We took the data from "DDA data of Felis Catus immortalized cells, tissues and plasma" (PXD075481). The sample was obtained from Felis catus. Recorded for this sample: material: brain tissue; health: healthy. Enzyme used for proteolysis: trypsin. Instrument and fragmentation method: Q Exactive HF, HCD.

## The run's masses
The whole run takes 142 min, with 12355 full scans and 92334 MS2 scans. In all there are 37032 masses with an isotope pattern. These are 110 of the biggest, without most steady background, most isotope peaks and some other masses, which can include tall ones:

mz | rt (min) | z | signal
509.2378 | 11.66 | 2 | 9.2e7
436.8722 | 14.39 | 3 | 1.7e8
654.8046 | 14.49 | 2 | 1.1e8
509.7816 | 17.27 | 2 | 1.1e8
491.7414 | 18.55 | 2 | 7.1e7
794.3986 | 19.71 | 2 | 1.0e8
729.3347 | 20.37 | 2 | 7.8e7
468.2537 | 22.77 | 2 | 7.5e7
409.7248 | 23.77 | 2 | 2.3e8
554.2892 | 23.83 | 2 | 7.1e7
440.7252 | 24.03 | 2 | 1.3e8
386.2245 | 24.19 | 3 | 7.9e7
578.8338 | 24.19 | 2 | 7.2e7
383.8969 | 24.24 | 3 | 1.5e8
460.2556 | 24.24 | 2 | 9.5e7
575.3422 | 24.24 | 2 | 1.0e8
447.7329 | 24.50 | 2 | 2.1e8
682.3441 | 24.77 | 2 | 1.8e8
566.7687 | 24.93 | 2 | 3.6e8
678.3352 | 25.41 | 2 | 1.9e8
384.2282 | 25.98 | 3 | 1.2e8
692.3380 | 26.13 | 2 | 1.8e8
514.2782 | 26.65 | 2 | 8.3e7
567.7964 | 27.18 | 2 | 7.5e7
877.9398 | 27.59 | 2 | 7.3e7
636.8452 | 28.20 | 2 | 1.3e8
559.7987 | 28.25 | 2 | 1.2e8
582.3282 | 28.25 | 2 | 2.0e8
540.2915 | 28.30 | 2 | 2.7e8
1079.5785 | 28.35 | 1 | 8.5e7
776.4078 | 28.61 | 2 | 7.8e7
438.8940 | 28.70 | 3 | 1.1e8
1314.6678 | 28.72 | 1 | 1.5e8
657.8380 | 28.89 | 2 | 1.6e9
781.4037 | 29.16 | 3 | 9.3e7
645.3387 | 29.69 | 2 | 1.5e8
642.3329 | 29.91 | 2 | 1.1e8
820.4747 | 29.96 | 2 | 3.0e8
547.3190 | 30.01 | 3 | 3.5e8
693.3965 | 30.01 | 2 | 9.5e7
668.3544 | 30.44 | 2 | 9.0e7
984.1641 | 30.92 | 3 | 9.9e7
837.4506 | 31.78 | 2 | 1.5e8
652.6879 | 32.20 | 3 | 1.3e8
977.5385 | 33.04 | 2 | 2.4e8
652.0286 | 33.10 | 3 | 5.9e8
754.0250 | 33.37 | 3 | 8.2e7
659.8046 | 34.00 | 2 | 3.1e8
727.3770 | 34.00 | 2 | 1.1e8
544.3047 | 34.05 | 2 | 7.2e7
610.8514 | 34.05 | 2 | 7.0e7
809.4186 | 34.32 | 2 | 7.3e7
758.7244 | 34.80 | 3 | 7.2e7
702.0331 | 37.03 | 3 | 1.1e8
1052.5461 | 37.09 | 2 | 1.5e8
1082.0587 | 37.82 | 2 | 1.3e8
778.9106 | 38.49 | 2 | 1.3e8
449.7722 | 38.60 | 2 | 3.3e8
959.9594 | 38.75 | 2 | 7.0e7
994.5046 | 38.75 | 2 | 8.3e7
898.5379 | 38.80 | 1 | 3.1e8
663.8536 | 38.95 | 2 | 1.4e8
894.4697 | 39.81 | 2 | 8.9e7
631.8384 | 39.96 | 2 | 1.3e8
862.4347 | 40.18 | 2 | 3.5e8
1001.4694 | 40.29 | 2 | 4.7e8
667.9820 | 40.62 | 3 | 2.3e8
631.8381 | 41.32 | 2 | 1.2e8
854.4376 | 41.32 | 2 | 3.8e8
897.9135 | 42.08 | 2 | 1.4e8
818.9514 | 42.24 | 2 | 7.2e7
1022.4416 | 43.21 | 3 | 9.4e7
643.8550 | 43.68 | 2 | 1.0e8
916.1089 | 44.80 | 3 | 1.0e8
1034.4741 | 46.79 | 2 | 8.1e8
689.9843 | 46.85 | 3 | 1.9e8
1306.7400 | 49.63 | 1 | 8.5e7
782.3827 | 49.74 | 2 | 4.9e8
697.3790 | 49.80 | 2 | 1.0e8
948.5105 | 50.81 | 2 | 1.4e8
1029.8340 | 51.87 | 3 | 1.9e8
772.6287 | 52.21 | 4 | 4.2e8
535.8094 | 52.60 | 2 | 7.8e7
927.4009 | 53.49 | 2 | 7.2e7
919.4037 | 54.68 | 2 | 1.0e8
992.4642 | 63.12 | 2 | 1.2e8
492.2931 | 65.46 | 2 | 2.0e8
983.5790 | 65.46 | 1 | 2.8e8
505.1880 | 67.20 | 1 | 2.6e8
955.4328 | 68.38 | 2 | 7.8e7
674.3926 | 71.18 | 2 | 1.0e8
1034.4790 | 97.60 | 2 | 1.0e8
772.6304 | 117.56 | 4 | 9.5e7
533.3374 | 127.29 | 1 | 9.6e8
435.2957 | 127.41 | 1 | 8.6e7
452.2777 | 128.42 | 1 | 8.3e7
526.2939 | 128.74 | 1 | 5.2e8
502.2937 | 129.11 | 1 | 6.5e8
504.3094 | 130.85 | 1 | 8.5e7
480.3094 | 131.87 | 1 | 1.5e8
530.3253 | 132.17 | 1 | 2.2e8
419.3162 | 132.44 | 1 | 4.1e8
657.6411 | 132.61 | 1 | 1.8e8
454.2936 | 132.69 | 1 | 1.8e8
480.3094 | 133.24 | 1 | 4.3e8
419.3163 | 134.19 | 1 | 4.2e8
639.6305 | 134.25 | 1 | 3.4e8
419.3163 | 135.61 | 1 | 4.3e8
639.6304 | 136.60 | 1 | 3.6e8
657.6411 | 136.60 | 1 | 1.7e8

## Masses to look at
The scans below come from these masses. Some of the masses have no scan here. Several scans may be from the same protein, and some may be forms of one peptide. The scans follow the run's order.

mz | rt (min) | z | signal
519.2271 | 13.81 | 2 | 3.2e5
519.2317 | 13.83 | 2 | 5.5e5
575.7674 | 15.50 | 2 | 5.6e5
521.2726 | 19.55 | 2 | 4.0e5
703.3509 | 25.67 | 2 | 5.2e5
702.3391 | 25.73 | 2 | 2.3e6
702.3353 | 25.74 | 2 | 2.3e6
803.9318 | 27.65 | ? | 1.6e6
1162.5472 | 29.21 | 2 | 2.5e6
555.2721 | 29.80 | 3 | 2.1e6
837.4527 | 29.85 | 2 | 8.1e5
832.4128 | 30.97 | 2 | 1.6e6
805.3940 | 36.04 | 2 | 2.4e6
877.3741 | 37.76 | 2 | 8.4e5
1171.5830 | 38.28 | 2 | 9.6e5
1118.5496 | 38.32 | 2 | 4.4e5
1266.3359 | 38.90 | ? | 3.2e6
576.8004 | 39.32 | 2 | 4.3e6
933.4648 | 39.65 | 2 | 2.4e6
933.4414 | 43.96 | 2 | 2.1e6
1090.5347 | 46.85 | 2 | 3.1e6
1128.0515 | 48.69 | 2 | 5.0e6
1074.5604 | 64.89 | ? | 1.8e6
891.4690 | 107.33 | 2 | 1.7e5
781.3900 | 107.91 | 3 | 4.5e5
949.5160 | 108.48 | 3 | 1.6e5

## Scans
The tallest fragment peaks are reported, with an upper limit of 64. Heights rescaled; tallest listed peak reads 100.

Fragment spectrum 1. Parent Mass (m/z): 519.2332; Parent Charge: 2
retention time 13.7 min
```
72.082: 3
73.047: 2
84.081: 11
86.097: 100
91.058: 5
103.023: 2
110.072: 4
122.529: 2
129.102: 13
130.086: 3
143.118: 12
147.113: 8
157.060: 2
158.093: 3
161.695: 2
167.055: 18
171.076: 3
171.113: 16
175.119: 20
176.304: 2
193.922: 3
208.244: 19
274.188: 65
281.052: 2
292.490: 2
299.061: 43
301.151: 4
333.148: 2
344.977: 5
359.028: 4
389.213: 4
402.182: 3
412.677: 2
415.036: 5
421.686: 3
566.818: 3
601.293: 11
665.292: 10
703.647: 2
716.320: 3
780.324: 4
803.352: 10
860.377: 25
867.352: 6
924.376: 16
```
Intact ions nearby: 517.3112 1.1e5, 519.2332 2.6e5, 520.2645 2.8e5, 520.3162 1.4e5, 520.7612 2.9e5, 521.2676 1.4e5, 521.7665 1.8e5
Possible sequences:
- LGSDM(+15.99)EDVR	99%
Peak assignments:
72.082,imm. V
86.097,imm. L/I
143.118,a2+
158.093,y1-NH3+
171.113,b2+
175.119,y1+
274.188,y2+
301.151,y5-CH4SO++
333.148,y5++
389.213,y3+
601.293,y5-CH4SO+
665.292,y5+
716.320,y6-CH4SO+
780.324,y6+
803.352,y7-CH4SO+
860.377,y8-CH4SO+
867.352,y7+
924.376,y8+

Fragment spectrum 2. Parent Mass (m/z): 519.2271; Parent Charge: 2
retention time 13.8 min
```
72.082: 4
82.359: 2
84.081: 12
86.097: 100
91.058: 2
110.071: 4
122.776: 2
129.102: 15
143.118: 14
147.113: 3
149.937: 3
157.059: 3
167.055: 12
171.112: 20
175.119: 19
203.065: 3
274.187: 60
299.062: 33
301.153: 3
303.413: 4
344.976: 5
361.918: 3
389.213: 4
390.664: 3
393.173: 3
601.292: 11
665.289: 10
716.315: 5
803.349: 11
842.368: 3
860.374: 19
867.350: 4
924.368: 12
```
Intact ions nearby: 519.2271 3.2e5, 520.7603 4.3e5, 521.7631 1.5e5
The same precursor as scan 1 and at about the same time. The peaks in common include that scan's b2+, y1+, y2+, y3+, y5+, y7+ and y8+.
Possible sequences:
- LGSDM(+15.99)EDVR	99%
Peak assignments:
72.082,imm. V
86.097,imm. L/I
143.118,a2+
171.112,b2+
175.119,y1+
203.065,internal SD
274.187,y2+
389.213,y3+
390.664,y6++
601.292,y5-CH4SO+
665.289,y5+
716.315,y6-CH4SO+
803.349,y7-CH4SO+
860.374,y8-CH4SO+
867.350,y7+
924.368,y8+

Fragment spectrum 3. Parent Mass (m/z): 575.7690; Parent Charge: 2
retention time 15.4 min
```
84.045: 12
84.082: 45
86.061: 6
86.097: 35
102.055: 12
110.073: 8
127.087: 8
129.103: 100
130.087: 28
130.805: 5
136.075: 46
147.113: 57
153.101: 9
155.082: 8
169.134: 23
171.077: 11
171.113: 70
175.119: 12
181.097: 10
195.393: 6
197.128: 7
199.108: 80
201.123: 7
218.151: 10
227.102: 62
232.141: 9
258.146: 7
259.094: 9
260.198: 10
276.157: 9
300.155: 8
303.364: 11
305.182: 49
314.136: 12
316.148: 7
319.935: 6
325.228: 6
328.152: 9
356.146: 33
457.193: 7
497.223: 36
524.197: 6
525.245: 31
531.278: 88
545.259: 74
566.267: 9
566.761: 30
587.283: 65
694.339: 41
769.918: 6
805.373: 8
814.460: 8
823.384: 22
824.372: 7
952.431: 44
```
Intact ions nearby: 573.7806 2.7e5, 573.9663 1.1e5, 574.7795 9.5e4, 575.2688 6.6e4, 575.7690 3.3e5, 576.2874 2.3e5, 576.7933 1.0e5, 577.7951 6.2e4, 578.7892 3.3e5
Possible sequences:
- TPEEYPESAK	99%
Peak assignments:
84.045,imm. E-H2O
84.082,imm. K-NH3
102.055,imm. E
129.103,y1-H2O+
130.087,y1-NH3+
136.075,imm. Y
147.113,y1+
171.113,a2+
181.097,b2-H2O+
199.108,b2+
201.123,y2-NH3+
218.151,y2+
227.102,internal PE
259.094,internal EE
300.155,a3+
305.182,y3+
314.136,internal PES
328.152,b3+
356.146,internal PEE
457.193,b4+
525.245,y9++
531.278,y5+
566.761,precursor-H2O++
694.339,y6+
805.373,y7-H2O+
823.384,y7+
952.431,y8+

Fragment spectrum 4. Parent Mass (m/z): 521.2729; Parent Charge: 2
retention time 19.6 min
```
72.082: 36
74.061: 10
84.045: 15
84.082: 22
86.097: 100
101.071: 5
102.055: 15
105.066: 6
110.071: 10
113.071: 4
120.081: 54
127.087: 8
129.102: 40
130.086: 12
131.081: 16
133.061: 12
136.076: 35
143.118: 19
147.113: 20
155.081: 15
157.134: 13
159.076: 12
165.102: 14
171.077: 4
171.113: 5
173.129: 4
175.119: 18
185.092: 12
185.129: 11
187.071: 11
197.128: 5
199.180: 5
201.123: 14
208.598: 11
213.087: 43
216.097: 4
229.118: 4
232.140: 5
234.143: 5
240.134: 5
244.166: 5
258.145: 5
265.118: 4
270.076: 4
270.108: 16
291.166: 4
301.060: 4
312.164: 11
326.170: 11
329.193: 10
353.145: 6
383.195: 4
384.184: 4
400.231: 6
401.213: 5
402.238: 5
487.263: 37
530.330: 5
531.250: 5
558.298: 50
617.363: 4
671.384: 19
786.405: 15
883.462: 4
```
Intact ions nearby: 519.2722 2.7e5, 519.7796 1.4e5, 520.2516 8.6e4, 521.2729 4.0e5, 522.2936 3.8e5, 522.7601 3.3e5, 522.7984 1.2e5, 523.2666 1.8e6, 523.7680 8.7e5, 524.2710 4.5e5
Possible sequences:
- TGPDLASAPGR	99%
Peak assignments:
74.061,a1+
86.097,imm. L/I
131.081,a2+
159.076,b2+
175.119,y1+
232.140,y2+
270.108,internal GPD
312.164,y3-NH3+
326.170,internal PDL
329.193,y3+
353.145,b4-H2O+
383.195,internal GPDL
400.231,y4+
487.263,y5+
558.298,y6+
671.384,y7+
786.405,y8+
883.462,y9+

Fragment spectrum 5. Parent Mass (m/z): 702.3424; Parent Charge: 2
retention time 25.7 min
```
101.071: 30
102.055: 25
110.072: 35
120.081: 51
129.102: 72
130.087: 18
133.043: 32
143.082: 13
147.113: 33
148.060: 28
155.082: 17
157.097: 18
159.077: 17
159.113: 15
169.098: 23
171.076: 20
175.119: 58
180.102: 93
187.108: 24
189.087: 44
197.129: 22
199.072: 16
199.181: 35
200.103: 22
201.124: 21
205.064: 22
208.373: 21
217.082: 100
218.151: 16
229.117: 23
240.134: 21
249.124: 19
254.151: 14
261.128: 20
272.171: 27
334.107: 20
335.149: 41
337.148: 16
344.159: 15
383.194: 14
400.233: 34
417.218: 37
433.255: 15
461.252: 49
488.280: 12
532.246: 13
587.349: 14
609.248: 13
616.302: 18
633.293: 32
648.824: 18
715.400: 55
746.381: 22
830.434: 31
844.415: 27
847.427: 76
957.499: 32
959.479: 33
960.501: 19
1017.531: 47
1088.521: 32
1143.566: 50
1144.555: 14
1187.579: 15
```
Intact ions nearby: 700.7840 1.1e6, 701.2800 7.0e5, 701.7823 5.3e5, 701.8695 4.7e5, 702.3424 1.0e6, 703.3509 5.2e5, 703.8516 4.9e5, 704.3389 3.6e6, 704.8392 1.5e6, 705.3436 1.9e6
Possible sequences:
- IM(+15.99)GELEVTDQPR	90%
Peak assignments:
101.071,imm. Q
102.055,imm. E
175.119,y1+
197.129,b2-CH4SO+
254.151,b3-CH4SO+
261.128,b2+
272.171,y2+
383.194,b4-CH4SO+
400.233,y3+
616.302,y5+
844.415,y7+
957.499,y8+
1143.566,y10+

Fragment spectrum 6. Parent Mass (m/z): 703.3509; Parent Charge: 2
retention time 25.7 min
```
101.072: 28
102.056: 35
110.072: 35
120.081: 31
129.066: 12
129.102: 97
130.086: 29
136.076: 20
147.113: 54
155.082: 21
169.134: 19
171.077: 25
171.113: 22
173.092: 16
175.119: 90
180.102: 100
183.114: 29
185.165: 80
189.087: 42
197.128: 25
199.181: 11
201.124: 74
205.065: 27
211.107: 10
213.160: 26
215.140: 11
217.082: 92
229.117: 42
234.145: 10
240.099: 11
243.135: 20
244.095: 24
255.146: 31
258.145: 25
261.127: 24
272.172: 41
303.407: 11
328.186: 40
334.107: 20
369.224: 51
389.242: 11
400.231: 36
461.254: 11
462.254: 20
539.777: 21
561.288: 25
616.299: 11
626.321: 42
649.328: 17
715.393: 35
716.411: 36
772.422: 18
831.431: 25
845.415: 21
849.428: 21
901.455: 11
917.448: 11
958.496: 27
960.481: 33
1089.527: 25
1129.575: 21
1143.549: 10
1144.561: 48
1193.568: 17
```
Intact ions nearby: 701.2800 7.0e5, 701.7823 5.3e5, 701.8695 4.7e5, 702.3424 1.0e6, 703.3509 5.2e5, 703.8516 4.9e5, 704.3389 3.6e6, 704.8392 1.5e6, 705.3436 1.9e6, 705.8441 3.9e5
Possible sequences:
- VLDLEM(+15.99)KGDIEK	90%
Peak assignments:
102.056,imm. E
129.102,y1-H2O+
130.086,y1-NH3+
147.113,y1+
185.165,a2+
213.160,b2+
258.145,y2-H2O+
328.186,b3+
389.242,y3+
539.777,y9++
561.288,y5+
772.422,y7-CH4SO+
1129.575,y10-CH4SO+
1193.568,y10+

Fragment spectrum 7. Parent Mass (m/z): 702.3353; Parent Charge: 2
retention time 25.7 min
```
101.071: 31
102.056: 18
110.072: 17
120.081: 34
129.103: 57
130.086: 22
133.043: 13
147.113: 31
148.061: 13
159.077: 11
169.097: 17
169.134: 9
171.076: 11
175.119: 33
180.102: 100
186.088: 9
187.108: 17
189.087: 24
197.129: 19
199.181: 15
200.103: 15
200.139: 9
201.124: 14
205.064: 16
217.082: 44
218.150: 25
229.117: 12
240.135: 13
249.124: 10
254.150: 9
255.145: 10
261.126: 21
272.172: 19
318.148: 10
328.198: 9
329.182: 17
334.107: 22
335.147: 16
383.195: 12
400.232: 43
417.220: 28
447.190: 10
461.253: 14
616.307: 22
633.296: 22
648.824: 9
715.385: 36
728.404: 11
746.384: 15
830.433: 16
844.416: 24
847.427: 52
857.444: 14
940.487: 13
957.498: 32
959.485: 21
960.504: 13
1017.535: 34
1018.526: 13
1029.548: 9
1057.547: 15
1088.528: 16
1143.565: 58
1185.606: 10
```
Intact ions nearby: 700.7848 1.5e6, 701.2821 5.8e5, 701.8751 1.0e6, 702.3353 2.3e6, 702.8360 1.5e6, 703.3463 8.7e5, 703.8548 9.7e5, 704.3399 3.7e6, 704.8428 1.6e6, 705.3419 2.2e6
Same precursor as scan 5 and at about the same time. The peaks in common include that scan's b2+, y1+, y2+, y3+, y5+, y7+, y8+ and y10+.
Possible sequences:
- IM(+15.99)GELEVTDQPR	99%
Peak assignments:
101.071,imm. Q
102.056,imm. E
175.119,y1+
197.129,b2-CH4SO+
254.150,b3-CH4SO+
255.145,y2-NH3+
261.126,b2+
272.172,y2+
318.148,b3+
334.107,internal M(+15.99)GE
383.195,b4-CH4SO+
400.232,y3+
447.190,b4+
616.307,y5+
844.416,y7+
940.487,y8-NH3+
957.498,y8+
1143.565,y10+

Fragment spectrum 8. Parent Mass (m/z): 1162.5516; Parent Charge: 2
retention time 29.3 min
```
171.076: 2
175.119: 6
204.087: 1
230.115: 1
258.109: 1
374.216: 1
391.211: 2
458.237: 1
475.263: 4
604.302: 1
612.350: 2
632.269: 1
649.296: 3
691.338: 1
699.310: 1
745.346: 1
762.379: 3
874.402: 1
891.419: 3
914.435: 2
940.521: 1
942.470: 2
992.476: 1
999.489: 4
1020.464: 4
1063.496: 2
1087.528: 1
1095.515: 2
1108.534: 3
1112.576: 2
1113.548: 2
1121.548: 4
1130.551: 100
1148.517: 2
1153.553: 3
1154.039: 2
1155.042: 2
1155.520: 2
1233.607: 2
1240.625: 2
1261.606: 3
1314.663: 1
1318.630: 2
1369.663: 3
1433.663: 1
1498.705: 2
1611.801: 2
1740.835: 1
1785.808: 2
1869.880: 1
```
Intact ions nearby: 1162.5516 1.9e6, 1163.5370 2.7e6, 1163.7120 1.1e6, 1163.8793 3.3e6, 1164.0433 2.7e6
Possible sequences:
- AYREELEEQLGPM(+15.99)ASETQAR	99%
Peak assignments:
175.119,y1+
374.216,y3+
391.211,b3+
458.237,y4-NH3+
475.263,y4+
604.302,y5+
632.269,b5-NH3+
649.296,b5+
691.338,y6+
745.346,b6-NH3+
762.379,b6+
874.402,b7-NH3+
891.419,b7+
942.470,y9-CH4SO+
992.476,a8+
999.489,y10-CH4SO+
1020.464,b8+
1063.496,y10+
1112.576,y11-CH4SO+
1130.551,precursor-CH4SO++
1148.517,b9+
1153.553,precursor-H2O++
1154.039,precursor-NH3++
1233.607,a10+
1240.625,y12-CH4SO+
1261.606,b10+
1318.630,b11+
1369.663,y13-CH4SO+
1433.663,y13+
1611.801,y15-CH4SO+
1740.835,y16-CH4SO+
1869.880,y17-CH4SO+

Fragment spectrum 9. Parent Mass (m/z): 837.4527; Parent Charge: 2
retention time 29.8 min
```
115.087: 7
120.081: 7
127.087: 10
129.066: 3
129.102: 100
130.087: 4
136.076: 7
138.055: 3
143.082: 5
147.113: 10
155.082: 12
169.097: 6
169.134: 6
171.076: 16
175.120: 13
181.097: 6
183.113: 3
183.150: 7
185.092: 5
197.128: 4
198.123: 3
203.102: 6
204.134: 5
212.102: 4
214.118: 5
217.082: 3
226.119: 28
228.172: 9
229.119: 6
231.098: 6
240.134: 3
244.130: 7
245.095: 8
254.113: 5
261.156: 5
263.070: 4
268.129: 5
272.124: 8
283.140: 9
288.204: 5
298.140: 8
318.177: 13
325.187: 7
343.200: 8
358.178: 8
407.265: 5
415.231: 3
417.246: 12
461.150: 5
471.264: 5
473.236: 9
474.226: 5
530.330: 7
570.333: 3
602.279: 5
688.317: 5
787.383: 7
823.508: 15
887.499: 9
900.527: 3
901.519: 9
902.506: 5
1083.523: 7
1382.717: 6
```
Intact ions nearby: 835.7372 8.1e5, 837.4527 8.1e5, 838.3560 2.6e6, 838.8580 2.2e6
Possible sequences:
- VKDTEDVPM(+15.99)ILVGNK	99%
Peak assignments:
129.102,y1-H2O+
130.087,y1-NH3+
147.113,y1+
228.172,b2+
244.130,y2-NH3+
261.156,y2+
318.177,y3+
325.187,b3-H2O+
343.200,b3+
417.246,y4+
530.330,y5+
688.317,b6+
787.383,b7+
823.508,y8-CH4SO+
887.499,y8+
1382.717,y13-CH4SO+

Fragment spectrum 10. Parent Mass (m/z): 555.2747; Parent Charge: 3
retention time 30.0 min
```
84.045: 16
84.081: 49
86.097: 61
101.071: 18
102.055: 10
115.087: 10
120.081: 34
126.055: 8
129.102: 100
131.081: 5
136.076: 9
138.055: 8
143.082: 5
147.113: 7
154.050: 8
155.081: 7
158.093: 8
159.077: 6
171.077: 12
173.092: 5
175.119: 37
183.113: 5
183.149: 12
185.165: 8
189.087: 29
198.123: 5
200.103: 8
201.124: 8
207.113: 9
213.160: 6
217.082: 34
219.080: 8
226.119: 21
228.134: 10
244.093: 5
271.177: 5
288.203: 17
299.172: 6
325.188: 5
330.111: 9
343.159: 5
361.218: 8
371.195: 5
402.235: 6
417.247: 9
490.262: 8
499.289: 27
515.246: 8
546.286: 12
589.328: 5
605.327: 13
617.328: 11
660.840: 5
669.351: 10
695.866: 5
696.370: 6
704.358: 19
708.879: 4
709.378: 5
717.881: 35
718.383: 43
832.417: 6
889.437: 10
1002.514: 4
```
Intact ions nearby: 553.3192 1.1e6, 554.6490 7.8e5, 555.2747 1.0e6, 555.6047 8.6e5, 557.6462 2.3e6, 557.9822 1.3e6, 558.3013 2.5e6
Possible sequences:
- SEVQAM(+15.99)LGQSAEELR	99%
Peak assignments:
84.045,imm. E-H2O
86.097,imm. L/I
101.071,imm. Q
102.055,imm. E
158.093,y1-NH3+
175.119,y1+
189.087,a2+
217.082,b2+
271.177,y2-NH3+
288.203,y2+
299.172,internal VQA
417.247,y3+
515.246,b5+
546.286,y4+
617.328,y5+
704.358,y6+
832.417,y7+
889.437,y8+
1002.514,y9+

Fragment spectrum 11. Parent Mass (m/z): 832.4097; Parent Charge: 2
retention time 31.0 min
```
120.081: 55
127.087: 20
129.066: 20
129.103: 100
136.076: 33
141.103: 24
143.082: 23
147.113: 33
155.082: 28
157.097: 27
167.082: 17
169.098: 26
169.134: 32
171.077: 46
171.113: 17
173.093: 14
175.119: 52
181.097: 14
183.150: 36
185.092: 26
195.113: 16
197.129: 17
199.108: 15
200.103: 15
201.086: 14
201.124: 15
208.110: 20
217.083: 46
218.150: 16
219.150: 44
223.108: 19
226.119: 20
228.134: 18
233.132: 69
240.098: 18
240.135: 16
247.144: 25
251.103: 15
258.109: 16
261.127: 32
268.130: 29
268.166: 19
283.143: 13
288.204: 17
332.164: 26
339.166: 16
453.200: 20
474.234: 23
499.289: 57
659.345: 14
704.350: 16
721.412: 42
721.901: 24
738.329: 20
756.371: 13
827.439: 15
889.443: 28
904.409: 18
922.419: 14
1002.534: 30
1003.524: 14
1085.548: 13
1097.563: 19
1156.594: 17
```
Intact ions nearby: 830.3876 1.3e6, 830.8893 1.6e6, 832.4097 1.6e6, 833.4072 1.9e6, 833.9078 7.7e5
Same neutral mass as scan 10, in a different charge state. Recurring here: scan 10's b2+, y1+, y2+, y6+, y8+ and y9+.
Possible sequences:
- SEVQAM(+15.99)LGQSAEELR	90%
Peak assignments:
175.119,y1+
217.083,b2+
288.204,y2+
704.350,y6+
889.443,y8+
1002.534,y9+
1156.594,y11-CH4SO+

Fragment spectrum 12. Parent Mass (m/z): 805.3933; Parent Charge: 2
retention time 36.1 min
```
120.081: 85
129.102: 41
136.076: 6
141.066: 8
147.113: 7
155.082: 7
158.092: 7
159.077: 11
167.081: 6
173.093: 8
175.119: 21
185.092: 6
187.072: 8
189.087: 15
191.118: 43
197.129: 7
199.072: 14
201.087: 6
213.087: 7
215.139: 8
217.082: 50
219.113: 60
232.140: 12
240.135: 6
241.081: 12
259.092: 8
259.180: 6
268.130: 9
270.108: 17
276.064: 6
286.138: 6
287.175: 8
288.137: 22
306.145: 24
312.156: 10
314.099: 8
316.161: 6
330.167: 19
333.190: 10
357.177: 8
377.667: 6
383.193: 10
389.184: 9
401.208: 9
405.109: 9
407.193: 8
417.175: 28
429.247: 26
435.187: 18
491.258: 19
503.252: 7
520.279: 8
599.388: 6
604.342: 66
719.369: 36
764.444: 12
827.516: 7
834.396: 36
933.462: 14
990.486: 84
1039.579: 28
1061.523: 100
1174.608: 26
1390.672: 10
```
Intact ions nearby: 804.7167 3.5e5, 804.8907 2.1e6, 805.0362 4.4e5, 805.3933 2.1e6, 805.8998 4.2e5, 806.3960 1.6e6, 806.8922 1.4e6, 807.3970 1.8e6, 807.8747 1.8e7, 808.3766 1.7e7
Possible sequences: no peptide assigned
Part of the spectrum fits: FASEIAGVDDLGTTGR (2+, m/z 804.90): y1+ 175.119, b2+ 219.113, y2+ 232.140, b3+ 306.145, y3+ 333.190, b4+ 435.187, y5+ 491.258, y6+ 604.342, y7+ 719.369, y8+ 834.396, y9+ 933.462, y10+ 990.486, y11+ 1061.523, y12+ 1174.608, y14+ 1390.672

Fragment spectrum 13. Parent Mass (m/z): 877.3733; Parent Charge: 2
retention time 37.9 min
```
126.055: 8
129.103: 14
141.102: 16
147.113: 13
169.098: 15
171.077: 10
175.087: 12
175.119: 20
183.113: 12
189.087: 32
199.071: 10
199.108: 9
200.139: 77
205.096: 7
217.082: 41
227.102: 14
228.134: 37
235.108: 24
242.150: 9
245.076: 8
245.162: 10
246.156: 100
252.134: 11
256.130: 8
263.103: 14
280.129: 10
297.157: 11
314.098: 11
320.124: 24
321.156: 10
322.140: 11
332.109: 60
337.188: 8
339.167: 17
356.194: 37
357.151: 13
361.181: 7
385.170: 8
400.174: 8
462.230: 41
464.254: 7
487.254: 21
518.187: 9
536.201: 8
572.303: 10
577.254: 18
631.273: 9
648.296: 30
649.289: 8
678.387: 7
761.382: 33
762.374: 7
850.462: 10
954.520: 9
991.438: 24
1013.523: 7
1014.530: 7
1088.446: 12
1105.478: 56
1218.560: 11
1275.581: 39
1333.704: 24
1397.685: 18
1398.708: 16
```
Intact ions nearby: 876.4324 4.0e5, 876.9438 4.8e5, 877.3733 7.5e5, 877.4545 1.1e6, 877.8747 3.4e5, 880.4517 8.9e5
Possible sequences:
- SEDFGLNDDLADTDAR	99%
Peak assignments:
175.119,y1+
189.087,a2+
199.071,b2-H2O+
200.139,internal LN-CO
205.096,internal FG
217.082,b2+
228.134,internal LN
235.108,internal DF-CO
245.076,internal ED
246.156,y2+
263.103,internal DF
314.098,b3-H2O+
320.124,internal DFG
332.109,b3+
361.181,y3+
462.230,y4+
518.187,b5-H2O+
536.201,b5+
577.254,y5+
631.273,b6-H2O+
648.296,y6+
649.289,b6+
761.382,y7+
991.438,y9+
1088.446,b10-H2O+
1105.478,y10+
1218.560,y11+
1275.581,y12+

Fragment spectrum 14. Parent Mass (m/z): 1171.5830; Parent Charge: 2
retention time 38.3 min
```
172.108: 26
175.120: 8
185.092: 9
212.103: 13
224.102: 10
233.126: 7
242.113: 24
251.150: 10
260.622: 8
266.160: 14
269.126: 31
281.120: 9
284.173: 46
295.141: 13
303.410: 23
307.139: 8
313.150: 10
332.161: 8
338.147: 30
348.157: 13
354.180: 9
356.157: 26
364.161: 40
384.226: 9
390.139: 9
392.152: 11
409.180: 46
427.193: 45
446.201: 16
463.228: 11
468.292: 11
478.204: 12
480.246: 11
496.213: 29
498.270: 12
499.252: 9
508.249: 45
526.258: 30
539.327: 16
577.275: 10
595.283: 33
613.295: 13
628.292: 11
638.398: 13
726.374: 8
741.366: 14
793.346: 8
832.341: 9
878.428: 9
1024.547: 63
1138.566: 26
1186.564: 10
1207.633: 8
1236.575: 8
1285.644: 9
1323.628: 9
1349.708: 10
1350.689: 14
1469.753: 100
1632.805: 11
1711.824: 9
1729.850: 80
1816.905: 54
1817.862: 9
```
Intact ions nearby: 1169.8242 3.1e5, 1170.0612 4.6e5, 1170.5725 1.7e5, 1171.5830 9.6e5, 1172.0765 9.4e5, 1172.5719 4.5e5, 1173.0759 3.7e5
Possible sequences:
- GGPGSAVSPYPSFNPSSDVAALHK	99%
Peak assignments:
185.092,internal SP
212.103,b3+
224.102,internal PGS-H2O
242.113,internal PGS
251.150,internal LH
266.160,y2-H2O+
269.126,b4+
284.173,y2+
313.150,internal PGSA
332.161,internal PSF
338.147,b5-H2O+
348.157,internal SPY
356.157,b5+
409.180,b6-H2O+
427.193,b6+
446.201,internal PSFN
468.292,y4+
498.270,a7+
499.252,internal PGSAVS
508.249,b7-H2O+
526.258,b7+
539.327,y5+
595.283,b8-H2O+
613.295,b8+
638.398,y6+
726.374,y14-H2O++
1024.547,y10+
1138.566,y11+
1186.564,b13-H2O+
1285.644,y12+
1469.753,y14+
1632.805,y15+
1711.824,y16-H2O+
1729.850,y16+
1816.905,y17+

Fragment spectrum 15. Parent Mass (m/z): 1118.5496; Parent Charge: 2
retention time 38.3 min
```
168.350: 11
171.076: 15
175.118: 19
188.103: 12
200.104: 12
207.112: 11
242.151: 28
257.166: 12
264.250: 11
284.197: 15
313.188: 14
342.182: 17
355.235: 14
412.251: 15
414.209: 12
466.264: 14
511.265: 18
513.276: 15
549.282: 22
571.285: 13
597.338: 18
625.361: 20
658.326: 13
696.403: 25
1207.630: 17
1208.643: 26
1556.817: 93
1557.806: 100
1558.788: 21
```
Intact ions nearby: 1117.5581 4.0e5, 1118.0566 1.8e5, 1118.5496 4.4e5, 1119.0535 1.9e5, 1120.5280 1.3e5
Possible sequences: none found

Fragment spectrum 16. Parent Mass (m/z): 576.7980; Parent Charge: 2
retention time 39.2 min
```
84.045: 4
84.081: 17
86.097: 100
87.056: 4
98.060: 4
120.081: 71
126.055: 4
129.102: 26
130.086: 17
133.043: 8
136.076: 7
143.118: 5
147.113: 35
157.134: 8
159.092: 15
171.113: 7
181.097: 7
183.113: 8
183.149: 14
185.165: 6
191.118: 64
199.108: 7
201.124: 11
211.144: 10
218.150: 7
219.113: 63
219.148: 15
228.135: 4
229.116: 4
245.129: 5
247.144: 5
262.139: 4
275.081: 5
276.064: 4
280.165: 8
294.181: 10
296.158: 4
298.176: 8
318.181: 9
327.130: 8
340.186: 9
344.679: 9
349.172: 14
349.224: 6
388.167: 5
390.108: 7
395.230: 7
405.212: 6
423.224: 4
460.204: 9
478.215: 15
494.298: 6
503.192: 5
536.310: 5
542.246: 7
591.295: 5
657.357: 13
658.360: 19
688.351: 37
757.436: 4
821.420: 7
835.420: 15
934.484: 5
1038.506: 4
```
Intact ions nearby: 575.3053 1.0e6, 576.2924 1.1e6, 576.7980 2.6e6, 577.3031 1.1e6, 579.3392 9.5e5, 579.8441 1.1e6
Possible sequences:
- AFVFPIESDK	99%
Peak assignments:
84.045,imm. E-H2O
84.081,imm. K-NH3
86.097,imm. L/I
120.081,imm. F
129.102,y1-H2O+
130.086,y1-NH3+
147.113,y1+
183.149,internal PI-CO
191.118,a2+
211.144,internal PI
219.113,b2+
219.148,internal FV-CO
245.129,internal FP
247.144,internal FV
262.139,y2+
318.181,b3+
340.186,internal PIE
344.679,y6++
349.172,y3+
460.204,y4-H2O+
478.215,y4+
542.246,internal PIESD
591.295,y5+
688.351,y6+
835.420,y7+
934.484,y8+

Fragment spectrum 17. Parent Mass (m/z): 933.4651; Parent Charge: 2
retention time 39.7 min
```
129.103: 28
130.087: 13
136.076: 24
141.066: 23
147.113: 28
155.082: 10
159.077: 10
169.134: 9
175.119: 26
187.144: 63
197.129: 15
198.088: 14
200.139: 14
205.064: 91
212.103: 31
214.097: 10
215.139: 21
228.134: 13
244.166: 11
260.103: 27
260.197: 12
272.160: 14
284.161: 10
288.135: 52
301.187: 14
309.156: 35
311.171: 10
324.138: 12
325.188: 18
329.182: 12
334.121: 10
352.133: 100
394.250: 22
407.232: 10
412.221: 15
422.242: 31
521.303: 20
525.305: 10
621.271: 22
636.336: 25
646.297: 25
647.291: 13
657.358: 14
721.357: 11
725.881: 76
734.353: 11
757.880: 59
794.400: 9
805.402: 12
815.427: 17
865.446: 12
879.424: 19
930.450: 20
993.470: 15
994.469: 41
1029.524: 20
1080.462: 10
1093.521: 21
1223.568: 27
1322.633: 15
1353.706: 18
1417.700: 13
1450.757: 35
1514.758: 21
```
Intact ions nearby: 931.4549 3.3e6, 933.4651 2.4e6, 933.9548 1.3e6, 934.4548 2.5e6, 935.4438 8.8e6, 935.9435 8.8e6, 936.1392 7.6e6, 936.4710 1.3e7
Possible sequences:
- M(+15.99)GFPPNIVDSAAENM(+15.99)IK	90%
Peak assignments:
129.103,y1-H2O+
130.087,y1-NH3+
141.066,b2-CH4SO+
147.113,y1+
205.064,b2+
260.197,y2+
288.135,b3-CH4SO+
309.156,internal PPN
324.138,a3+
325.188,internal PNI
334.121,b3-H2O+
352.133,b3+
407.232,y3+
422.242,internal PPNI
636.336,internal PPNIVD
657.358,y6-CH4SO+
721.357,y6+
725.881,y14-CH4SO++
757.880,y14++
815.427,y8-CH4SO+
879.424,y8+
930.450,y9-CH4SO+
1029.524,y10-CH4SO+
1093.521,y10+
1353.706,y13-CH4SO+
1417.700,y13+
1450.757,y14-CH4SO+
1514.758,y14+

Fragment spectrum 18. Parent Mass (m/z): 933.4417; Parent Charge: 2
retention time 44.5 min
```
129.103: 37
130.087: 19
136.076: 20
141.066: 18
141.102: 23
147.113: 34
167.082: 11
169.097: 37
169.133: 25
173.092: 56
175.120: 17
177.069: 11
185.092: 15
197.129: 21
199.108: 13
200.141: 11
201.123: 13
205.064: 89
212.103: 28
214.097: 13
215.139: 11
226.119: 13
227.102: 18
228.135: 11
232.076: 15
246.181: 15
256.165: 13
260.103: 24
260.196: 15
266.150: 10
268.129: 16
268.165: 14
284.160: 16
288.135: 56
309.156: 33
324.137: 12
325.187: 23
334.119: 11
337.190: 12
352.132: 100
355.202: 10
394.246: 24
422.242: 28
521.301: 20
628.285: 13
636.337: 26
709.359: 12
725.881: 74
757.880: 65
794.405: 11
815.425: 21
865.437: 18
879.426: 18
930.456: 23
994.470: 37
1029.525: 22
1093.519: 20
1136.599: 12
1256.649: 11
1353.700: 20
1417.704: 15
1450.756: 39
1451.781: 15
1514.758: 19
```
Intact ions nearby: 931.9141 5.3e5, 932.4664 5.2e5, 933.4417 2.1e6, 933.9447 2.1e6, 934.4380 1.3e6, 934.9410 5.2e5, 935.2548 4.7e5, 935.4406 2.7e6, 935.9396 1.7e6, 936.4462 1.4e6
Same precursor as scan 17, but 5 min later. Recurring here: that scan's b3+, y1+, y2+, y8+, y10+, y13+, y14+ and y14++.
Possible sequences:
- M(+15.99)GFPPNIVDSAAENM(+15.99)IK	99%
Peak assignments:
129.103,y1-H2O+
130.087,y1-NH3+
141.066,b2-CH4SO+
147.113,y1+
177.069,a2+
205.064,b2+
260.196,y2+
288.135,b3-CH4SO+
309.156,internal PPN
324.137,a3+
325.187,internal PNI
334.119,b3-H2O+
352.132,b3+
422.242,internal PPNI
636.337,internal PPNIVD
709.359,y13++
725.881,y14-CH4SO++
757.880,y14++
815.425,y8-CH4SO+
879.426,y8+
930.456,y9-CH4SO+
1029.525,y10-CH4SO+
1093.519,y10+
1256.649,y12-CH4SO+
1353.700,y13-CH4SO+
1417.704,y13+
1450.756,y14-CH4SO+
1514.758,y14+

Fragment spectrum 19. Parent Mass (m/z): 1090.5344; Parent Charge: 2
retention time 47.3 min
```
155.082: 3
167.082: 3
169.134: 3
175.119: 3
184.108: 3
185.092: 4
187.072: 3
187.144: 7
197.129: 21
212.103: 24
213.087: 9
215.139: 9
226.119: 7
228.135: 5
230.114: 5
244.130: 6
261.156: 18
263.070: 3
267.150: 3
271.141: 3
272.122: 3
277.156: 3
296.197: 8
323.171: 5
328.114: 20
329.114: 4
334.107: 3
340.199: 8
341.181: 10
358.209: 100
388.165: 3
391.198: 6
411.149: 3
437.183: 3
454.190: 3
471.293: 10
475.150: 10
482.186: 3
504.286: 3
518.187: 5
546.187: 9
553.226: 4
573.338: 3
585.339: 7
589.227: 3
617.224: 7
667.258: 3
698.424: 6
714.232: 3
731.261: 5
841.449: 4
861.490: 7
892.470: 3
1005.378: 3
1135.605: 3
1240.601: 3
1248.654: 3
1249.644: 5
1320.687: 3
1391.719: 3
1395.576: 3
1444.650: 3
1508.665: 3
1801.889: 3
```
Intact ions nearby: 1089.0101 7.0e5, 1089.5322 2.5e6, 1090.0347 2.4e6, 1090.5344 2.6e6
Possible sequences:
- LTVPDDM(+15.99)AAN(+0.98)C(+57.02)IYLNIPNK with an M+1 precursor	75%
- LTVPDDM(+15.99)AANC(+57.02)IYLNIPNK with an M+2 precursor	10%
Peak assignments under the best match:
184.108,internal PN-CO
185.092,internal PD-CO
187.072,internal AN(+0.98)
187.144,a2+
197.129,b2-H2O+
212.103,internal PN
213.087,internal PD
215.139,b2+
228.135,internal LN
244.130,y2-NH3+
261.156,y2+
263.070,internal DM(+15.99)
277.156,internal IY
296.197,b3-H2O+
328.114,internal PDD
334.107,internal DM(+15.99)A
340.199,y3-H2O+
341.181,y3-NH3+
358.209,y3+
391.198,internal YLN
471.293,y4+
475.150,internal PDDM(+15.99)
504.286,internal IYLN
546.187,internal PDDM(+15.99)A
585.339,y5+
617.224,internal PDDM(+15.99)AA
698.424,y6+
861.490,y7+
1249.644,y10+
1320.687,y11+
1391.719,y12+

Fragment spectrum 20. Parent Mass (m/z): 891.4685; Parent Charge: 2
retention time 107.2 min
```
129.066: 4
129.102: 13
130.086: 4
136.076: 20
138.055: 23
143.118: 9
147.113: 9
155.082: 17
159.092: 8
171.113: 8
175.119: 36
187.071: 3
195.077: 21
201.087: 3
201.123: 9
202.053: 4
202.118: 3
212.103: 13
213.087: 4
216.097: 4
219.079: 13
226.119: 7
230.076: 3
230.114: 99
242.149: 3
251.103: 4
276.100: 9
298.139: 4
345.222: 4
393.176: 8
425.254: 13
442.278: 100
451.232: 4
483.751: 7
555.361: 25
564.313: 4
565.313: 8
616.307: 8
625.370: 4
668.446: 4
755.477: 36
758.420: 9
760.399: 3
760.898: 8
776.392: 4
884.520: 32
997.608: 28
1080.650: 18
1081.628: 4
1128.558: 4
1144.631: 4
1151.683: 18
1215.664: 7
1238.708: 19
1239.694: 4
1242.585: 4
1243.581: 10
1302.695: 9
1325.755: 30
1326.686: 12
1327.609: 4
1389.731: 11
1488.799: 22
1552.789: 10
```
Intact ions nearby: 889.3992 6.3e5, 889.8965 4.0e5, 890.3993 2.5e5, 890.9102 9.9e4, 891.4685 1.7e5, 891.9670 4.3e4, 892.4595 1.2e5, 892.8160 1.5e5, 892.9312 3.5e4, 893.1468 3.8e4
Possible sequences:
- TQYSSAM(+15.99)LESLLPGIR	99%
Peak assignments:
136.076,imm. Y
143.118,internal GI-CO
155.082,internal PG
171.113,internal GI
175.119,y1+
201.123,internal SL
202.118,a2+
212.103,b2-H2O+
213.087,b2-NH3+
219.079,internal AM(+15.99)
230.114,b2+
251.103,internal YS
345.222,y3+
393.176,b3+
425.254,y4-NH3+
442.278,y4+
555.361,y5+
564.313,y10-NH3++
668.446,y6+
755.477,y7+
884.520,y8+
997.608,y9+
1144.631,y10+
1151.683,y11-CH4SO+
1215.664,y11+
1238.708,y12-CH4SO+
1302.695,y12+
1389.731,y13+
1488.799,y14-CH4SO+
1552.789,y14+

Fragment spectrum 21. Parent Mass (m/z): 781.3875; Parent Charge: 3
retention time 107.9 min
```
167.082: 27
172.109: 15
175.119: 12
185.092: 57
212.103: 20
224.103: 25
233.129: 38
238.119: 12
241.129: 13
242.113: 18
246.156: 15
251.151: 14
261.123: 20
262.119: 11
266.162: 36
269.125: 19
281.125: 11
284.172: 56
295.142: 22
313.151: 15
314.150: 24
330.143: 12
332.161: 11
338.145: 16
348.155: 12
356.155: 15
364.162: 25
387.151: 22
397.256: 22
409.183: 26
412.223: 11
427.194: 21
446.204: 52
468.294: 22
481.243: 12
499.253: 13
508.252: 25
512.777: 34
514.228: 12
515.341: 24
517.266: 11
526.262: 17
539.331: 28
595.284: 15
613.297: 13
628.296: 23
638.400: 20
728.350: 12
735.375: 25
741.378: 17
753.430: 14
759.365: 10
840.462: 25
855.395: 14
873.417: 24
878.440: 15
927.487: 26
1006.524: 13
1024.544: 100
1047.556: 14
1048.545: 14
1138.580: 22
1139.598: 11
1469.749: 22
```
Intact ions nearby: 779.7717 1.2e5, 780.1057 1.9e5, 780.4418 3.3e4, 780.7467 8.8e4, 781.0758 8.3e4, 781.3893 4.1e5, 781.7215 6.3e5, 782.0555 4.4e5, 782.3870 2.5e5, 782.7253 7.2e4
Same neutral mass as scan 14, at another charge, but 70 min later. Shared peaks include that scan's b8+, y2+, y4+, y5+, y6+, y10+, y11+ and y14+.
Possible sequences:
- GGPGSAVSPYPSFNPSSDVAALHK	99%
Peak assignments:
167.082,internal SP-H2O
185.092,internal SP
212.103,b3+
224.103,internal PGS-H2O
233.129,internal PY-CO
241.129,a4+
242.113,internal PGS
251.151,internal LH
261.123,internal PY
262.119,internal FN
266.162,y2-H2O+
269.125,b4+
284.172,y2+
313.151,internal PGSA
314.150,internal PSF-H2O
330.143,internal SPY-H2O
332.161,internal PSF
338.145,b5-H2O+
348.155,internal SPY
356.155,b5+
387.151,internal PSSD
397.256,y3+
409.183,b6-H2O+
412.223,y8-NH3++
427.194,b6+
446.204,internal PSFN
468.294,y4+
499.253,internal PGSAVS
508.252,b7-H2O+
512.777,y10++
526.262,b7+
539.331,y5+
595.284,b8-H2O+
613.297,b8+
638.400,y6+
735.375,y14++
753.430,y7+
840.462,y8+
855.395,b10-H2O+
873.417,b10+
927.487,y9+
1006.524,y10-H2O+
1024.544,y10+
1138.580,y11+
1469.749,y14+

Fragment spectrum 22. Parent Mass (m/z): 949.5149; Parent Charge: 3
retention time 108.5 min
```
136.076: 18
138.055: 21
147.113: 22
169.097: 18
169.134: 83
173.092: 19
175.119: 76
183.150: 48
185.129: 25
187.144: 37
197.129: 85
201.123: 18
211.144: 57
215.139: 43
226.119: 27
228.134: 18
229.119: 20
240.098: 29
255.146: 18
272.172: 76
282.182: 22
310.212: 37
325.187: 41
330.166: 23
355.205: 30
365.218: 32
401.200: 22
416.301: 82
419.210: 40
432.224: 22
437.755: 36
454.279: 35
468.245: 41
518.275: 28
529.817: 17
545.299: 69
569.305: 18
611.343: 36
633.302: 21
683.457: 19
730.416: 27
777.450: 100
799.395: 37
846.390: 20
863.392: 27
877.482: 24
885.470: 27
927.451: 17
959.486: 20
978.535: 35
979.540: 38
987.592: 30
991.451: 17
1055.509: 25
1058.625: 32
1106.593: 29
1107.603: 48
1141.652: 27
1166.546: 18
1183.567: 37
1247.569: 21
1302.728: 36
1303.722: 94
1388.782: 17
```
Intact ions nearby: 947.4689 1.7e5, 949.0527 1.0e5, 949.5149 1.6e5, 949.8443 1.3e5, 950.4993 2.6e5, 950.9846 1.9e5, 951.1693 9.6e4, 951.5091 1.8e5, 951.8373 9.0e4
Possible sequences:
- IPVPSSPVPIATIDLVQQQTEDVM(+15.99)PR	99%
Peak assignments:
175.119,y1+
183.150,a2+
211.144,b2+
255.146,y2-NH3+
272.172,y2+
282.182,internal PIA
310.212,b3+
330.166,internal TID
401.200,y3-H2O+
419.210,y3+
454.279,y4-CH4SO+
468.245,internal PVPSS
518.275,y4+
569.305,y5-CH4SO+
611.343,internal PIATID
633.302,y5+
777.450,b8+
799.395,y7-CH4SO+
863.392,y7+
927.451,y8-CH4SO+
987.592,b10+
991.451,y8+
1055.509,y9-CH4SO+
1058.625,b11+
1141.652,b12-H2O+
1183.567,y10-CH4SO+
1247.569,y10+

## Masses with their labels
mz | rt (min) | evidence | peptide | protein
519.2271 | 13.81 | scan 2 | LGSDM(+15.99)EDVR | NOP53
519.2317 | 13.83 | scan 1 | LGSDM(+15.99)EDVR | NOP53
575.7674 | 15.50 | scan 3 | TPEEYPESAK | DDAH1
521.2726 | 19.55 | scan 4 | TGPDLASAPGR | RPH3A
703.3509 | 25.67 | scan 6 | VLDLEM(+15.99)KGDIEK | ANXA1
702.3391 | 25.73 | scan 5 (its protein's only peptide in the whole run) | IM(+15.99)GELEVTDQPR | OSCP1 (rests on one peptide)
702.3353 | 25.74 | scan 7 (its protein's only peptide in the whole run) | IM(+15.99)GELEVTDQPR | OSCP1 (rests on one peptide)
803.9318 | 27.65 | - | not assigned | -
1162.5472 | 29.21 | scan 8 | AYREELEEQLGPM(+15.99)ASETQAR | NOP53
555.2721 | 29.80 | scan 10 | SEVQAM(+15.99)LGQSAEELR | NOP53
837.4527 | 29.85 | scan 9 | VKDTEDVPM(+15.99)ILVGNK | RAP1A
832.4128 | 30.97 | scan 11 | SEVQAM(+15.99)LGQSAEELR | NOP53
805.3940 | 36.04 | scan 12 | not assigned | -
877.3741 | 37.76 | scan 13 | SEDFGLNDDLADTDAR | ANXA1
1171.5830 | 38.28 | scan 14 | GGPGSAVSPYPSFNPSSDVAALHK | ANXA1
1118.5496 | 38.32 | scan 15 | not assigned | -
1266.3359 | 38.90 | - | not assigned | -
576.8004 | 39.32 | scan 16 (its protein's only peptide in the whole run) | AFVFPIESDK | CRP (rests on one peptide)
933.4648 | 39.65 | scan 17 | M(+15.99)GFPPNIVDSAAENM(+15.99)IK | SUCLA2
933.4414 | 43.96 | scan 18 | M(+15.99)GFPPNIVDSAAENM(+15.99)IK | SUCLA2
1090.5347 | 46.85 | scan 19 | LTVPDDM(+15.99)AAN(+0.98)C(+57.02)IYLNIPNK with an M+1 precursor (uncertain) | DDAH1
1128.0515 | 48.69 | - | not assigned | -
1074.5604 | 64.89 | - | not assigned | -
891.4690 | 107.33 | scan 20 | TQYSSAM(+15.99)LESLLPGIR | NPEPPS
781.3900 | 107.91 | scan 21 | GGPGSAVSPYPSFNPSSDVAALHK | ANXA1
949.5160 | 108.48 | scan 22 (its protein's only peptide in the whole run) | IPVPSSPVPIATIDLVQQQTEDVM(+15.99)PR | MFSD6 (rests on one peptide)

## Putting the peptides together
- Scans 1, 2, 8, 10 and 11: 3 peptides of Apolipoprotein E (NOP53, A0ABI7Y5R7). These scans cover residues 304-323, 335-343 and 351-365 of its 519 residues.
- Scans 3 and 19: 2 peptides of Dimethylargininase (DDAH1, A0ABI7YPM5). These scans cover residues 212-230 and 238-247 of its 374 residues.
- Scans 6, 13, 14 and 21: 3 peptides of Annexin (ANXA1, A0ABI7YAP7). These scans cover residues 49-72, 208-223 and 270-281 of its 364 residues.